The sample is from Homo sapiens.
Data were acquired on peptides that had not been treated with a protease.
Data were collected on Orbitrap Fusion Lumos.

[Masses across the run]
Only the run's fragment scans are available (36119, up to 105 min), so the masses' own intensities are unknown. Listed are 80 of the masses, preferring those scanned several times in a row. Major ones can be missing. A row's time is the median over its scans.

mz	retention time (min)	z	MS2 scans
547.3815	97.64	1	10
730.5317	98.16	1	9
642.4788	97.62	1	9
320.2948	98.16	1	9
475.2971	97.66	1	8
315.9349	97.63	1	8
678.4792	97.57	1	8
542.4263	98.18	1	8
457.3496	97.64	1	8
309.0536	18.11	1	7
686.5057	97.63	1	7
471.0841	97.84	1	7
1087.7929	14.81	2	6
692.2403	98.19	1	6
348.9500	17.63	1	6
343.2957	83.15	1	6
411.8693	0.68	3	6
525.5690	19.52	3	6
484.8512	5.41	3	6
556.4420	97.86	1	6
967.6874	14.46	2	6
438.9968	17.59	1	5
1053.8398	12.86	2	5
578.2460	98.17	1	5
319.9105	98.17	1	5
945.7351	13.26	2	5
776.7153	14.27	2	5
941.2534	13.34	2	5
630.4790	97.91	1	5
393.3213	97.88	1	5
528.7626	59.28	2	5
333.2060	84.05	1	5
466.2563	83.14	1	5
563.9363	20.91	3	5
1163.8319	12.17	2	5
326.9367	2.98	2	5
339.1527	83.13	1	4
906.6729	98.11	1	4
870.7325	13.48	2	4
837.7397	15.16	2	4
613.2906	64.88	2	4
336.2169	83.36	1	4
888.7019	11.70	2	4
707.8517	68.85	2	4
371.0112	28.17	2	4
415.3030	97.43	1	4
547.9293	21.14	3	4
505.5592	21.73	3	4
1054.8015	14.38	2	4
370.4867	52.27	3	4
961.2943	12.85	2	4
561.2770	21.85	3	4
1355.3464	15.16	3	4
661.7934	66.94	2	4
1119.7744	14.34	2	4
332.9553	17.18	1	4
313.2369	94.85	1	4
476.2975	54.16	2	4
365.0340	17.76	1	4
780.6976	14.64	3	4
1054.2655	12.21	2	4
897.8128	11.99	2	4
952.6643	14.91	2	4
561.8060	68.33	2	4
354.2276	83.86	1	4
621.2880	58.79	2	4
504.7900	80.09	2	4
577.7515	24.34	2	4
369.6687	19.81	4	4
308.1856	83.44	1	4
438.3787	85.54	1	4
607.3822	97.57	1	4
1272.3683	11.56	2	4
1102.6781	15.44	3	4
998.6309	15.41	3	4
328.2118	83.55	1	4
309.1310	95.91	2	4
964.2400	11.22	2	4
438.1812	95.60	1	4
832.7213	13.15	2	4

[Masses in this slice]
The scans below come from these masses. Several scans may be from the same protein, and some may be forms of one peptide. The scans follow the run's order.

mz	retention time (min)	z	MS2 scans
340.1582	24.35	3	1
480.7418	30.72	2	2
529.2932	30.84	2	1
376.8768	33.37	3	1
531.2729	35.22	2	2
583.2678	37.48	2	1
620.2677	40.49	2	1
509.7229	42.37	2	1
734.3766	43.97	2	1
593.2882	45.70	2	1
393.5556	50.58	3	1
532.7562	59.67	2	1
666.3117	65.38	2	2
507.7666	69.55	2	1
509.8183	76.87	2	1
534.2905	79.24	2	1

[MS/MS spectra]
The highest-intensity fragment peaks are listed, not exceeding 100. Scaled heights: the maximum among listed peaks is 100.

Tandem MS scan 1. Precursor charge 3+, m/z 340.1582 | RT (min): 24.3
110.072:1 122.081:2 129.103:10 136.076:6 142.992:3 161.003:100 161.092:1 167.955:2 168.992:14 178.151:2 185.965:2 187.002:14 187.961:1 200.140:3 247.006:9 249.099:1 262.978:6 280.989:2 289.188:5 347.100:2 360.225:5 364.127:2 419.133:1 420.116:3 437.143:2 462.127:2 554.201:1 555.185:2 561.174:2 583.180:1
Peak assignments:
imm(H)	110.072
imm(Y)	136.076
y2	161.092
y3	289.188
y4	360.225
b3-NH3	364.127
Rank 1: NEHDYAKAA [0.90]
Source protein: ER membrane protein complex subunit 2 (EMC2, Q15006)

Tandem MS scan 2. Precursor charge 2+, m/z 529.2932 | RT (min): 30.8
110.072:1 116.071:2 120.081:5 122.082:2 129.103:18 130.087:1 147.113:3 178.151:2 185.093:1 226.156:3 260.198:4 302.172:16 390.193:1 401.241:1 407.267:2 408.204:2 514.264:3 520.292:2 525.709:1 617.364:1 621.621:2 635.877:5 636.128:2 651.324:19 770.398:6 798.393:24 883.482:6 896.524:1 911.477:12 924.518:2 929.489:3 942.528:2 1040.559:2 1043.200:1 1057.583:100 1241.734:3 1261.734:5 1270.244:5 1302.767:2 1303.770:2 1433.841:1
Peak assignments:
imm(H)	110.072
imm(F)	120.081
y1-H2O	129.103
y1-NH3	130.087
y1	147.113
y2	260.198
y3	407.267
b4	514.264
precursor-H2O++	520.292
b5	651.324
a6	770.398
b6	798.393
a7	883.482
b7	911.477
precursor	1057.583
Rank 1: REVEHFLK [0.95]
Source protein: Monocarboxylate transporter 4 (SLC16A3, O15427)

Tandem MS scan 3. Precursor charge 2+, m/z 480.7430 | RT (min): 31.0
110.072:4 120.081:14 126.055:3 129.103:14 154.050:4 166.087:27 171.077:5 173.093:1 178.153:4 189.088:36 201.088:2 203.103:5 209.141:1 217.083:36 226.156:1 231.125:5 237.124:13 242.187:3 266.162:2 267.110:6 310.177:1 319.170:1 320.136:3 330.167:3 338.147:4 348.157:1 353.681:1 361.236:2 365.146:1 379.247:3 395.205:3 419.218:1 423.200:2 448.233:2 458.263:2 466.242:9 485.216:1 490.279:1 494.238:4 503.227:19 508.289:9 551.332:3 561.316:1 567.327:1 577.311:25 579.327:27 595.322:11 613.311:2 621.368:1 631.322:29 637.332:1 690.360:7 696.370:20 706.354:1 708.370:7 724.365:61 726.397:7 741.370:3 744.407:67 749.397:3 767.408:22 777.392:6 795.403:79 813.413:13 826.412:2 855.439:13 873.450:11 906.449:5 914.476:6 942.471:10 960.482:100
Peak assignments:
imm(H)	110.072
imm(F)	120.081
y1	166.087
internal EA-CO	173.093
a2	189.088
internal EA	201.088
b2	217.083
y2	237.124
internal IK	242.187
internal KH	266.162
internal HE	267.110
internal HEA-H2O	320.136
b3	330.167
internal HEA	338.147
y3-H2O	348.157
b6-H2O++	353.681
internal IKH	379.247
internal KHE	395.205
b4	458.263
internal KHEA	466.242
y4-H2O	485.216
y4	503.227
internal EIKH	508.289
a5	567.327
b5-H2O	577.311
b5	595.322
y5-H2O	613.311
y5	631.322
a6	696.370
b6-H2O	706.354
b6	724.365
y6-H2O	726.397
y6	744.407
a7	767.408
b7-H2O	777.392
b7	795.403
y7-H2O	855.439
y7	873.450
precursor	960.482
Rank 1: SEIKHEAF [0.99]
Source protein: Serine/threonine-protein kinase SMG1 (SMG1, Q96Q15)

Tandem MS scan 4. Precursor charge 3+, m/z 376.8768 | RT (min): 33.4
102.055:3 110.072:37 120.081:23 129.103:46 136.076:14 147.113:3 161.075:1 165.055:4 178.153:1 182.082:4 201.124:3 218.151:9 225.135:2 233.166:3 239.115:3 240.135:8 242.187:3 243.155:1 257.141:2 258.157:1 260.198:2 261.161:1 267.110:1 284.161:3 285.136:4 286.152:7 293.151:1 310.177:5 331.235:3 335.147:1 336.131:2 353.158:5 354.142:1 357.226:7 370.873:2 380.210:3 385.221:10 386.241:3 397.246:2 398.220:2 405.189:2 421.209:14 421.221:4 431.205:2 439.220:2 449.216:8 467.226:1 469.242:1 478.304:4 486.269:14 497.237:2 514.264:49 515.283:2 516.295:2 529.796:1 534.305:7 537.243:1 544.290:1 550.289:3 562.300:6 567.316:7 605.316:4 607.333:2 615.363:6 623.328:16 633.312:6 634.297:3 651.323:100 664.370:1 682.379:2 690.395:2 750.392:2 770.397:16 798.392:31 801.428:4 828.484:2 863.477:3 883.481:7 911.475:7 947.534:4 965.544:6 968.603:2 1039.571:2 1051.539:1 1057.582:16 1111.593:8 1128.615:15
Relative to scan 2, this peptide measures about 71.04 Da heavier. Shared peaks include that scan's b4, b5, b6 and b7. Moved by the same mass: that scan's y1 to 218.151 (y2 here), y2 to 331.235 (y3 here), y3 to 478.304 (y4 here).
Peak assignments:
imm(E)	102.055
imm(H)	110.072
imm(F)	120.081
y2-NH3	201.124
y2	218.151
internal FL-CO	233.166
internal EH-CO	239.115
internal LK	242.187
internal HF-CO	257.141
a2	258.157
internal FL	261.161
internal EH	267.110
internal HF	285.136
b2	286.152
y3	331.235
a3	357.226
precursor-H2O+++	370.873
b3	385.221
internal HFL	398.220
y4	478.304
a4	486.269
b4-NH3	497.237
b4	514.264
y5	615.363
a5	623.328
b5-H2O	633.312
b5-NH3	634.297
b5	651.323
a6	770.397
b6	798.392
a7	883.481
b7	911.475
b8	1039.571
precursor	1128.615
Rank 1: REVEHFLKA [0.99]
Source protein: Monocarboxylate transporter 4 (SLC16A3, O15427)

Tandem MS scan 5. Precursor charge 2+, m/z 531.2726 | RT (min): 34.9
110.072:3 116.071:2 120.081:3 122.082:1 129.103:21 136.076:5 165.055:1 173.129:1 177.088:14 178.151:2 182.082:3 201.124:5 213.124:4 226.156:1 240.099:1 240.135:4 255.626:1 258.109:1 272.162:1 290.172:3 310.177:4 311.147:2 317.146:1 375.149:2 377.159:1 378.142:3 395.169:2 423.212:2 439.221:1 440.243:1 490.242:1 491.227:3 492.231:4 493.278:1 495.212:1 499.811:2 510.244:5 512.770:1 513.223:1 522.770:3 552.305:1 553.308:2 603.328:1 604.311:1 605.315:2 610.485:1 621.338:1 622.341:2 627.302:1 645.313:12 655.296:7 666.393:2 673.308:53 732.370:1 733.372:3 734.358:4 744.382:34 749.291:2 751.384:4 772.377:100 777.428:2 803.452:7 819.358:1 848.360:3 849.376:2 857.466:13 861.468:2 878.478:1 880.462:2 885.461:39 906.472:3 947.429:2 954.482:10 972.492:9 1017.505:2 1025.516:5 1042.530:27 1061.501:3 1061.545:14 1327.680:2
Peak assignments:
imm(H)	110.072
imm(Y)	136.076
internal LS-CO	173.129
y2	177.088
internal LS	201.124
b4++	255.626
y3-H2O	272.162
y3	290.172
b3	423.212
b4-H2O	492.231
b4	510.244
y5	552.305
a5	645.313
b5-H2O	655.296
b5	673.308
a6	744.382
b6	772.377
a7	857.466
b7	885.461
b8-H2O	954.482
b8	972.492
precursor	1061.545
Rank 1: REHSYVLSA [0.99]
Source protein: Zinc finger protein 185 (ZNF185, O15231)
Further peaks fit a co-eluting peptide: QEHLIEKY/2 at m/z 530.28, with y1 182.082, b2 258.109, y2 310.177, b3 395.169, y3 439.221, b5 621.338, b7 878.478

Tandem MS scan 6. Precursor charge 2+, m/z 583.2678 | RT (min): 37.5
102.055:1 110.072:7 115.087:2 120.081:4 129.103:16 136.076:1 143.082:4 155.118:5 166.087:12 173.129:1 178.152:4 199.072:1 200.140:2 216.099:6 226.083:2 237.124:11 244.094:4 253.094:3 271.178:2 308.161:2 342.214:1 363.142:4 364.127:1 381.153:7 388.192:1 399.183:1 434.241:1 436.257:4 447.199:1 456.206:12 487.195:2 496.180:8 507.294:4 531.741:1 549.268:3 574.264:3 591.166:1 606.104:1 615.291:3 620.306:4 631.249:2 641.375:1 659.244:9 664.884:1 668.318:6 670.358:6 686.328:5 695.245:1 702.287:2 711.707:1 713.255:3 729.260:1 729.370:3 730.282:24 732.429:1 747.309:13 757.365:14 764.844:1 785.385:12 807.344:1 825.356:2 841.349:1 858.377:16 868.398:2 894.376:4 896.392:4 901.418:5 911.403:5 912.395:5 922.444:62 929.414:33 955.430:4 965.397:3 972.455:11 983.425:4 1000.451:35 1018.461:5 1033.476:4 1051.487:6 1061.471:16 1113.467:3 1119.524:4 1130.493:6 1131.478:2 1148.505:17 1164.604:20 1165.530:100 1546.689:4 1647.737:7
Relative to scan 1, this peptide measures about 147.07 Da heavier. Shifted by that mass: scan 1's y2 to 308.161 (y3 here), y3 to 436.257 (y4 here), y4 to 507.294 (y5 here).
Peak assignments:
imm(E)	102.055
imm(H)	110.072
internal AA-CO	115.087
imm(F)	120.081
imm(Y)	136.076
internal AA	143.082
y1	166.087
internal AK	200.140
a2	216.099
b2-H2O	226.083
y2	237.124
b2	244.094
internal HD	253.094
internal AKA	271.178
y3	308.161
internal AKAA	342.214
b3-H2O	363.142
b3-NH3	364.127
b3	381.153
internal YAKA	434.241
y4	436.257
b8-H2O++	456.206
internal HDYA	487.195
b4	496.180
y5	507.294
precursor-H2O++	574.264
a5	631.249
b5	659.244
y6	670.358
a6	702.287
b6-NH3	713.255
b6	730.282
y7	785.385
b7-NH3	841.349
b7	858.377
a8	901.418
b8-H2O	911.403
b8-NH3	912.395
y8	922.444
b8	929.414
a9	972.455
b9-NH3	983.425
b9	1000.451
y9-H2O	1033.476
y9	1051.487
precursor	1165.530
Rank 1: NEHDYAKAAF [0.99]
Source protein: ER membrane protein complex subunit 2 (EMC2, Q15006)

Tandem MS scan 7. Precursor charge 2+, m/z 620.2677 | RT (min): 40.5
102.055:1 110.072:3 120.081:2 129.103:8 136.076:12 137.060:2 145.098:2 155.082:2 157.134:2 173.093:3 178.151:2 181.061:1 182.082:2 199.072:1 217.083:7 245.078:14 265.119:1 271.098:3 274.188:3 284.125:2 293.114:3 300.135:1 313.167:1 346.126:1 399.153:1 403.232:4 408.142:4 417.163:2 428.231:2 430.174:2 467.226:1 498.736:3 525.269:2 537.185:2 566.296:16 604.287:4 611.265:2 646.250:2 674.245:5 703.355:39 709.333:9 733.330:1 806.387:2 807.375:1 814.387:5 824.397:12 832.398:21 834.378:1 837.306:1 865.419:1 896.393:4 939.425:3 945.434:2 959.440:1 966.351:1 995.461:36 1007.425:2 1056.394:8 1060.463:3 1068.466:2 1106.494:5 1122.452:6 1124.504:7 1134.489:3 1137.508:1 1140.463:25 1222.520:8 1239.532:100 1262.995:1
Peak assignments:
imm(E)	102.055
imm(H)	110.072
imm(Y)	136.076
a2	217.083
b2	245.078
internal EY-CO	265.119
y2	274.188
internal EY	293.114
y3	403.232
b3	408.142
internal YEH	430.174
b4	537.185
y4	566.296
precursor-H2O++	611.265
a5	646.250
b5	674.245
y5	703.355
y6-H2O	814.387
y6	832.398
b6	837.306
b7	966.351
y7	995.461
y8-H2O	1106.494
b8	1122.452
y8	1124.504
precursor	1239.532
Rank 1: DEYEHYERV [0.99]
Source protein: Dual specificity protein phosphatase CDC14A (CDC14A, Q9UNH5)

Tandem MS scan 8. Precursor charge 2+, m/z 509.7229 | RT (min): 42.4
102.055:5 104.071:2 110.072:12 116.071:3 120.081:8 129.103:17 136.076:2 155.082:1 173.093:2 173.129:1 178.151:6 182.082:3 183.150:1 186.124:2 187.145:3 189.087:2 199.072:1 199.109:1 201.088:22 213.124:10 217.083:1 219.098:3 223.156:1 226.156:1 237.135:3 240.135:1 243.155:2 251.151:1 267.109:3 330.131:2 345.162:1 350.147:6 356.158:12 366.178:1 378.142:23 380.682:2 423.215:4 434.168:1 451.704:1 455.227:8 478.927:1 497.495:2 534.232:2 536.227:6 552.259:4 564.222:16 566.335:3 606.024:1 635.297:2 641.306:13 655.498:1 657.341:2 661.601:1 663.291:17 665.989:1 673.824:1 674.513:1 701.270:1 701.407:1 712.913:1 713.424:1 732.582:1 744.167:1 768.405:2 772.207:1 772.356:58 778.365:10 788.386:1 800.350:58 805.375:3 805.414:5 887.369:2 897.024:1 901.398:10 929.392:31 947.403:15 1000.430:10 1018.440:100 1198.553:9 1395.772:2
Peak assignments:
imm(E)	102.055
imm(H)	110.072
y2-H2O	201.088
y2	219.098
internal VH	237.135
internal EH	267.109
a3	350.147
y3	356.158
internal VHE	366.178
b3	378.142
y6-H2O++	380.682
internal HWV	423.215
y4	455.227
a4	536.227
internal EHWV	552.259
b4	564.222
a5	635.297
y5	641.306
b5	663.291
a6	772.356
y6	778.365
b6	800.350
a7	901.398
b7	929.392
precursor	1018.440
Rank 1: (pyro)-QEHWVHEA [0.99]
Source protein: Retinoic acid-induced protein 1 (RAI1, Q7Z5J4)

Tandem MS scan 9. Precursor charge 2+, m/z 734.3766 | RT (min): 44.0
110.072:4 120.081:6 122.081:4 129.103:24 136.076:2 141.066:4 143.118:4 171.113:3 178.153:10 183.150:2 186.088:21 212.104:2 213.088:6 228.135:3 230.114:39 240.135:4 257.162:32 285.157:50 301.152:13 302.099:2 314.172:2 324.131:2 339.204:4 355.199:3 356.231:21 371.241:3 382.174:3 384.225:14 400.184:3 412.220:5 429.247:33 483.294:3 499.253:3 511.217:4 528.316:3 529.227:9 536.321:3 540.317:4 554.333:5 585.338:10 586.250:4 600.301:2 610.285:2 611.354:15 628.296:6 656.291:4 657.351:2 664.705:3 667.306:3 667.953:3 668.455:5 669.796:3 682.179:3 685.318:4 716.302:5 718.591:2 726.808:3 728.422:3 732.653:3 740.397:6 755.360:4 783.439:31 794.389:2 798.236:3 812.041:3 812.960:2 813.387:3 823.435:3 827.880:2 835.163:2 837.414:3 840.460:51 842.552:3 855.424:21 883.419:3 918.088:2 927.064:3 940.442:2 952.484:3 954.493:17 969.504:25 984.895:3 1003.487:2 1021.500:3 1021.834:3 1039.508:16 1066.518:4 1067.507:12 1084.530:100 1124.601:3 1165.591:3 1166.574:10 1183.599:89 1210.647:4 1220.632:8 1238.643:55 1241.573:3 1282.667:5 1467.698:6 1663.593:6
Peak assignments:
internal AV-CO	143.118
internal AV	171.113
b3	186.088
y2-H2O	212.104
internal GAV	228.135
y2	230.114
a4	257.162
b4	285.157
y3	301.152
internal DEG	302.099
internal VVD	314.172
internal PTGV	355.199
a5	356.231
b5	384.225
y4-NH3	412.220
y4	429.247
internal PTGVK	483.294
b6	499.253
y5	528.316
internal PTGVKA	554.333
y6	585.338
a7	600.301
b7-H2O	610.285
b7	628.296
b8-H2O	667.306
b8	685.318
y8	783.439
y9-NH3	823.435
y9	840.460
a10	855.424
b10	883.419
b11	940.442
y10-NH3	952.484
y10	969.504
b12-H2O	1021.500
b12	1039.508
y11-H2O	1066.518
y11-NH3	1067.507
y11	1084.530
y12-H2O	1165.591
y12-NH3	1166.574
y12	1183.599
a14	1210.647
b14-H2O	1220.632
b14	1238.643
y13	1282.667
Rank 1: GGAVVDEGPTGVKAPD-(amid) [0.99]
Source protein: Monocarboxylate transporter 4 (SLC16A3, O15427)

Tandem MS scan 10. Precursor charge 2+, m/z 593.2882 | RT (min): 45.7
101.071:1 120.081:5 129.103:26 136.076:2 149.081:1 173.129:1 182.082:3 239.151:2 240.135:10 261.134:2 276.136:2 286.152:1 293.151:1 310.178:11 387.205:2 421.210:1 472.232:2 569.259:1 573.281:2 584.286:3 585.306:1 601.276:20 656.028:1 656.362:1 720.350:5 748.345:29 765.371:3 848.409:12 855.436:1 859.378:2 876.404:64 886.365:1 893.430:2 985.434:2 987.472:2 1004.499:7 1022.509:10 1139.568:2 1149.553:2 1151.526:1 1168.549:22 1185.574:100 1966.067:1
Peak assignments:
imm(Q)	101.071
imm(F)	120.081
imm(Y)	136.076
y1	182.082
internal FQ	276.136
b2	286.152
y2	310.178
y3-NH3	421.210
b3	472.232
a4	573.281
precursor-H2O++	584.286
y4	585.306
b4	601.276
a5	720.350
b5	748.345
a6	848.409
b6-NH3	859.378
b6	876.404
b7-NH3	987.472
b7	1004.499
precursor	1185.574
Rank 1: REWEFQKY [0.99]
Source protein: E3 ubiquitin-protein ligase RBX1 (RBX1, P62877)

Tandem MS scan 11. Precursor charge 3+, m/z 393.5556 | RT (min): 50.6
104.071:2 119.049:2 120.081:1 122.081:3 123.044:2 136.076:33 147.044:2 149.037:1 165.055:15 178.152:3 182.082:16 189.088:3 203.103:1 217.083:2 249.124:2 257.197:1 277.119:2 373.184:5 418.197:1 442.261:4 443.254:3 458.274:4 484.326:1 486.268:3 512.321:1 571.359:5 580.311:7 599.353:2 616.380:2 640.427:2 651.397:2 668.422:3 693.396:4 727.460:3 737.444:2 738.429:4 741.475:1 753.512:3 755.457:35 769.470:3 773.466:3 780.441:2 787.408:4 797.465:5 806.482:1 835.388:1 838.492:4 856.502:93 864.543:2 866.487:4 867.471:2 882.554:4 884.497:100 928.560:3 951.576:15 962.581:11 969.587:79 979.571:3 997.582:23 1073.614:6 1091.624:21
Peak assignments:
imm(Y)	136.076
y1	182.082
a2	189.088
b2	217.083
b3	373.184
a4	458.274
b4	486.268
internal ERLL	512.321
a5	571.359
y4	580.311
b5	599.353
y5	693.396
a6	727.460
b6-H2O	737.444
b6-NH3	738.429
b6	755.457
y6	806.482
a7	856.502
b7-H2O	866.487
b7-NH3	867.471
b7	884.497
y7	962.581
a8	969.587
b8-H2O	979.571
b8	997.582
y8-H2O	1073.614
y8	1091.624
Rank 1: SERLLRELY [0.99]
Source protein: Asparagine synthetase [glutamine-hydrolyzing] (ASNS, P08243)

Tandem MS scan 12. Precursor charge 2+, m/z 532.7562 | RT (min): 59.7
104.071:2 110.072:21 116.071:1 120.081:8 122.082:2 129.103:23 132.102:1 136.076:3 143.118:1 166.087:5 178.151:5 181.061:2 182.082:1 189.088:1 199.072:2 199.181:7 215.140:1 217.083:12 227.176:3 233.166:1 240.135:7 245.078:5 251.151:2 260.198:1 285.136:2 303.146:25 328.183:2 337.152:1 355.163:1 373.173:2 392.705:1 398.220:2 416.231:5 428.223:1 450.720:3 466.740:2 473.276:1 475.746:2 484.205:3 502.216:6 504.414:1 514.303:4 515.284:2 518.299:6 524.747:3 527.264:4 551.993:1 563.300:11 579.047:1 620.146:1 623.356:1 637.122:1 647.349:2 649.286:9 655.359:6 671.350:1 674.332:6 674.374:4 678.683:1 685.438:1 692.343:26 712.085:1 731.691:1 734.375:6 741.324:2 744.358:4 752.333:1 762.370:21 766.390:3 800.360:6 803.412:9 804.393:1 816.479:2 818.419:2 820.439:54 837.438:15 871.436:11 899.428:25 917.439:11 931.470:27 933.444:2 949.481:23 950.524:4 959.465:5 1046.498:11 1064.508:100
Peak assignments:
imm(H)	110.072
imm(F)	120.081
y1	166.087
a2	217.083
b2	245.078
internal IH	251.151
y2-H2O	285.136
y2	303.146
b3-H2O	355.163
b3	373.173
y3-H2O	398.220
y3	416.231
b4-H2O	484.205
b4	502.216
internal KEFI	518.299
internal EFIH	527.264
y4	563.300
b5	649.286
y5-H2O	674.332
y5	692.343
a6	734.375
b6-H2O	744.358
b6	762.370
y6-NH3	803.412
y6	820.439
a7	871.436
b7	899.428
y7-H2O	931.470
y7	949.481
precursor	1064.508
Rank 1: DEKEFIHF [0.99]
Source protein: Myb/SANT-like DNA-binding domain-containing protein 3 (MSANTD3, Q96H12)

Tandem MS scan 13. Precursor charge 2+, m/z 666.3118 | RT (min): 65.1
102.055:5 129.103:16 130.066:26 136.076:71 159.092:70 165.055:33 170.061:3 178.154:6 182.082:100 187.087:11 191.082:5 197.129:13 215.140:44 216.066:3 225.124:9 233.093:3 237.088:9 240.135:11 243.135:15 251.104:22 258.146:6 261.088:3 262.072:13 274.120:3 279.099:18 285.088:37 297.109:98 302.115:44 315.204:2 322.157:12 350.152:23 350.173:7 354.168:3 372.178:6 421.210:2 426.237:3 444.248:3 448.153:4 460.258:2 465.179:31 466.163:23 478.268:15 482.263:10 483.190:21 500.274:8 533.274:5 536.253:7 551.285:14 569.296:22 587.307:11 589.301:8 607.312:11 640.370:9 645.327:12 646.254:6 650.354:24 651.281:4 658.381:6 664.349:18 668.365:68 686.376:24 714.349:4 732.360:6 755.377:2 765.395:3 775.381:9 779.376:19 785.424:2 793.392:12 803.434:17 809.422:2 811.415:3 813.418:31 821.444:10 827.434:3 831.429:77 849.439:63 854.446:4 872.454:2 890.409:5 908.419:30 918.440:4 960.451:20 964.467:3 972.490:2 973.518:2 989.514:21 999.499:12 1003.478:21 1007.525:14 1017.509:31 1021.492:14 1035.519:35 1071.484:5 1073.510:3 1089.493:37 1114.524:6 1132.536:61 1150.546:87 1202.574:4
Peak assignments:
a1	102.055
imm(Y)	136.076
imm(W)	159.092
y1	182.082
a2	215.140
b2-H2O	225.124
internal EK-H2O	240.135
b2	243.135
internal EK	258.146
internal WD-CO	274.120
y2-H2O	279.099
y2	297.109
internal WD	302.115
internal KSV	315.204
internal YW-CO	322.157
internal YW	350.152
internal SVY	350.173
b3-H2O	354.168
b3	372.178
internal EKSV	444.248
y3-H2O	465.179
internal KSVY	478.268
b4-H2O	482.263
y3	483.190
b4	500.274
internal SVYW	536.253
b5-H2O	569.296
b5	587.307
y4	646.254
a6	658.381
b6-H2O	668.365
b6	686.376
a7	821.444
b7-H2O	831.429
b7	849.439
y7	960.451
a8	1007.525
b8-H2O	1017.509
b8	1035.519
y8-H2O	1071.484
y8	1089.493
b9-H2O	1132.536
b9	1150.546
y9	1202.574
Rank 1: ELEKSVYWDY [0.99]
Source protein: Small G protein signaling modulator 2 (SGSM2, O43147)

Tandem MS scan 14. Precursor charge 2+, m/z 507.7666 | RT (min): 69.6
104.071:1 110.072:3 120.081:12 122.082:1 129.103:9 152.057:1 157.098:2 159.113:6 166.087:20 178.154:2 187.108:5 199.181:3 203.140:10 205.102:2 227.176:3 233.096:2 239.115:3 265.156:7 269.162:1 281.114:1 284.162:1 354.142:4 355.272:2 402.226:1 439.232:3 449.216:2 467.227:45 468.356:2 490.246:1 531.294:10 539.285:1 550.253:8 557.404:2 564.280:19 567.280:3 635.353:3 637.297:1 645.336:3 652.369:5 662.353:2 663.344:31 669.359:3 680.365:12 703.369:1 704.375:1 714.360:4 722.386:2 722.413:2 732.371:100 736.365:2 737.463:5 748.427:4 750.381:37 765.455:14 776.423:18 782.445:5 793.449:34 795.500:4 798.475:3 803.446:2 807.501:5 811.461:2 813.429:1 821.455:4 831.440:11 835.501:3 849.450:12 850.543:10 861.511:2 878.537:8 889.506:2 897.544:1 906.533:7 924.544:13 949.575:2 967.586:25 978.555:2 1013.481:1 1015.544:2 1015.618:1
Peak assignments:
imm(H)	110.072
imm(F)	120.081
internal VS-CO	159.113
y1	166.087
internal VS	187.108
b2	239.115
y2	265.156
internal PVS	284.162
b3	354.142
a4	439.232
b4-H2O	449.216
b4	467.227
b5	564.280
a6	635.353
b6-H2O	645.336
b6	663.344
a7	722.386
b7-H2O	732.371
b7	750.381
y7	776.423
a8	821.455
b8-H2O	831.440
b8	849.450
Rank 1: HTDLPVSVF [0.99]
Source protein: COP9 signalosome complex subunit 6 (COPS6, Q7L5N1)

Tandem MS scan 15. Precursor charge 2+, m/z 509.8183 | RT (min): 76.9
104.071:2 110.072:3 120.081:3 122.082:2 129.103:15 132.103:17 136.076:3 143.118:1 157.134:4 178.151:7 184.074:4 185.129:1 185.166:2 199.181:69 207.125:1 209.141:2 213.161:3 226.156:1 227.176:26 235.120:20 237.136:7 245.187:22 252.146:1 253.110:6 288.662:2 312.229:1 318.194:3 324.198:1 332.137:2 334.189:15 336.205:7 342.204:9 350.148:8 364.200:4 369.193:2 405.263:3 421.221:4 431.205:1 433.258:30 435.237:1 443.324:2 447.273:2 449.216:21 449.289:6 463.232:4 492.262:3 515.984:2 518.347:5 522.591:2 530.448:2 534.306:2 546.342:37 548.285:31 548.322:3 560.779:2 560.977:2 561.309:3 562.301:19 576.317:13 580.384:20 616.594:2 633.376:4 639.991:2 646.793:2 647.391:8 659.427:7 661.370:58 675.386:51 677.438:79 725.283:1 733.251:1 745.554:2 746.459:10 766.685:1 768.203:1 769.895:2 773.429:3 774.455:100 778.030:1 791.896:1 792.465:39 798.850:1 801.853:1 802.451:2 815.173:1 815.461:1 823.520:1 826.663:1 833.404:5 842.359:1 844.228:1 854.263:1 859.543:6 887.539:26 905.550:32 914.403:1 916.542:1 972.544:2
Peak assignments:
imm(H)	110.072
y1	132.103
internal VL-CO	185.166
a2	199.181
internal PH-CO	207.125
internal HV-CO	209.141
internal VL	213.161
b2	227.176
internal PH	235.120
internal HV	237.136
y2	245.187
b5++	288.662
internal VVL	312.229
internal PHV	334.189
internal HVV	336.205
b3	342.204
internal DPH	350.148
internal PHVV	433.258
y4	443.324
internal DPHV	449.216
internal HVVL	449.289
internal LDPH	463.232
internal PHVVL	546.342
a5	548.322
b5	576.317
y5	580.384
a6	647.391
b6	675.386
y6	677.438
a7	746.459
b7	774.455
y7	792.465
a8	859.543
b8	887.539
y8	905.550
Rank 1: ILDPHVVLL [0.99]
Source protein: Nuclear pore complex protein Nup88 (NUP88, Q99567)

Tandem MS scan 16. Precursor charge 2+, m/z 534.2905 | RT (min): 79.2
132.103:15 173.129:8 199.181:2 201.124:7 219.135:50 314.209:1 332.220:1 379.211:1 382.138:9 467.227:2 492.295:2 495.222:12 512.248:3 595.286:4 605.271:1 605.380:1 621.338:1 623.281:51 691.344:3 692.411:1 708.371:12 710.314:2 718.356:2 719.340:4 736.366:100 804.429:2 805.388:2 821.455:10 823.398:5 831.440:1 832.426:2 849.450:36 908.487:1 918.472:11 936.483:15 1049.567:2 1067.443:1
Peak assignments:
y1	132.103
y2-H2O	201.124
y2	219.135
y3-H2O	314.209
y3	332.220
internal HLQ	379.211
b3	382.138
a4	467.227
internal HLQL	492.295
b4	495.222
a5	595.286
b5-H2O	605.271
b5	623.281
a6	708.371
b6-H2O	718.356
b6-NH3	719.340
b6	736.366
a7	821.455
b7-H2O	831.440
b7-NH3	832.426
b7	849.450
a8	908.487
b8-H2O	918.472
b8	936.483
Rank 1: DEHLQLISL [0.99]
Source protein: Replication factor C subunit 4 (RFC4, P35249)

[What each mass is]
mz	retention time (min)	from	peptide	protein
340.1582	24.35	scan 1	NEHDYAKAA	EMC2
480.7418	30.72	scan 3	SEIKHEAF	SMG1
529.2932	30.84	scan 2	REVEHFLK	SLC16A3
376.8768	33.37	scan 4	REVEHFLKA	SLC16A3
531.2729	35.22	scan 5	REHSYVLSA	ZNF185
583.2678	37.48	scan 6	NEHDYAKAAF	EMC2
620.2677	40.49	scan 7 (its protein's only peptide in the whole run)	DEYEHYERV	CDC14A (rests on one peptide)
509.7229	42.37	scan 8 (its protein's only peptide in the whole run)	(pyro)-QEHWVHEA	RAI1 (rests on one peptide)
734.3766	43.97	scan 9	GGAVVDEGPTGVKAPD-(amid)	SLC16A3
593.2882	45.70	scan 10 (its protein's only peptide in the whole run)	REWEFQKY	RBX1 (rests on one peptide)
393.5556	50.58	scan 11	SERLLRELY	ASNS
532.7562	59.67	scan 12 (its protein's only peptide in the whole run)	DEKEFIHF	MSANTD3 (rests on one peptide)
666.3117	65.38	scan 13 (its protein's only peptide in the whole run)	ELEKSVYWDY	SGSM2 (rests on one peptide)
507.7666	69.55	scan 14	HTDLPVSVF	COPS6
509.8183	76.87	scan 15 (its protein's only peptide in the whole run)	ILDPHVVLL	NUP88 (rests on one peptide)
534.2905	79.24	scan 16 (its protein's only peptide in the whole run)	DEHLQLISL	RFC4 (rests on one peptide)

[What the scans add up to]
- Scans 1 and 6: 2 peptides of ER membrane protein complex subunit 2 (EMC2, Q15006). These scans cover residues 167-176 of its 297 residues.
- Scans 2, 4 and 9: 3 peptides of Monocarboxylate transporter 4 (SLC16A3, O15427). These scans cover residues 2-17 and 441-449 of its 465 residues.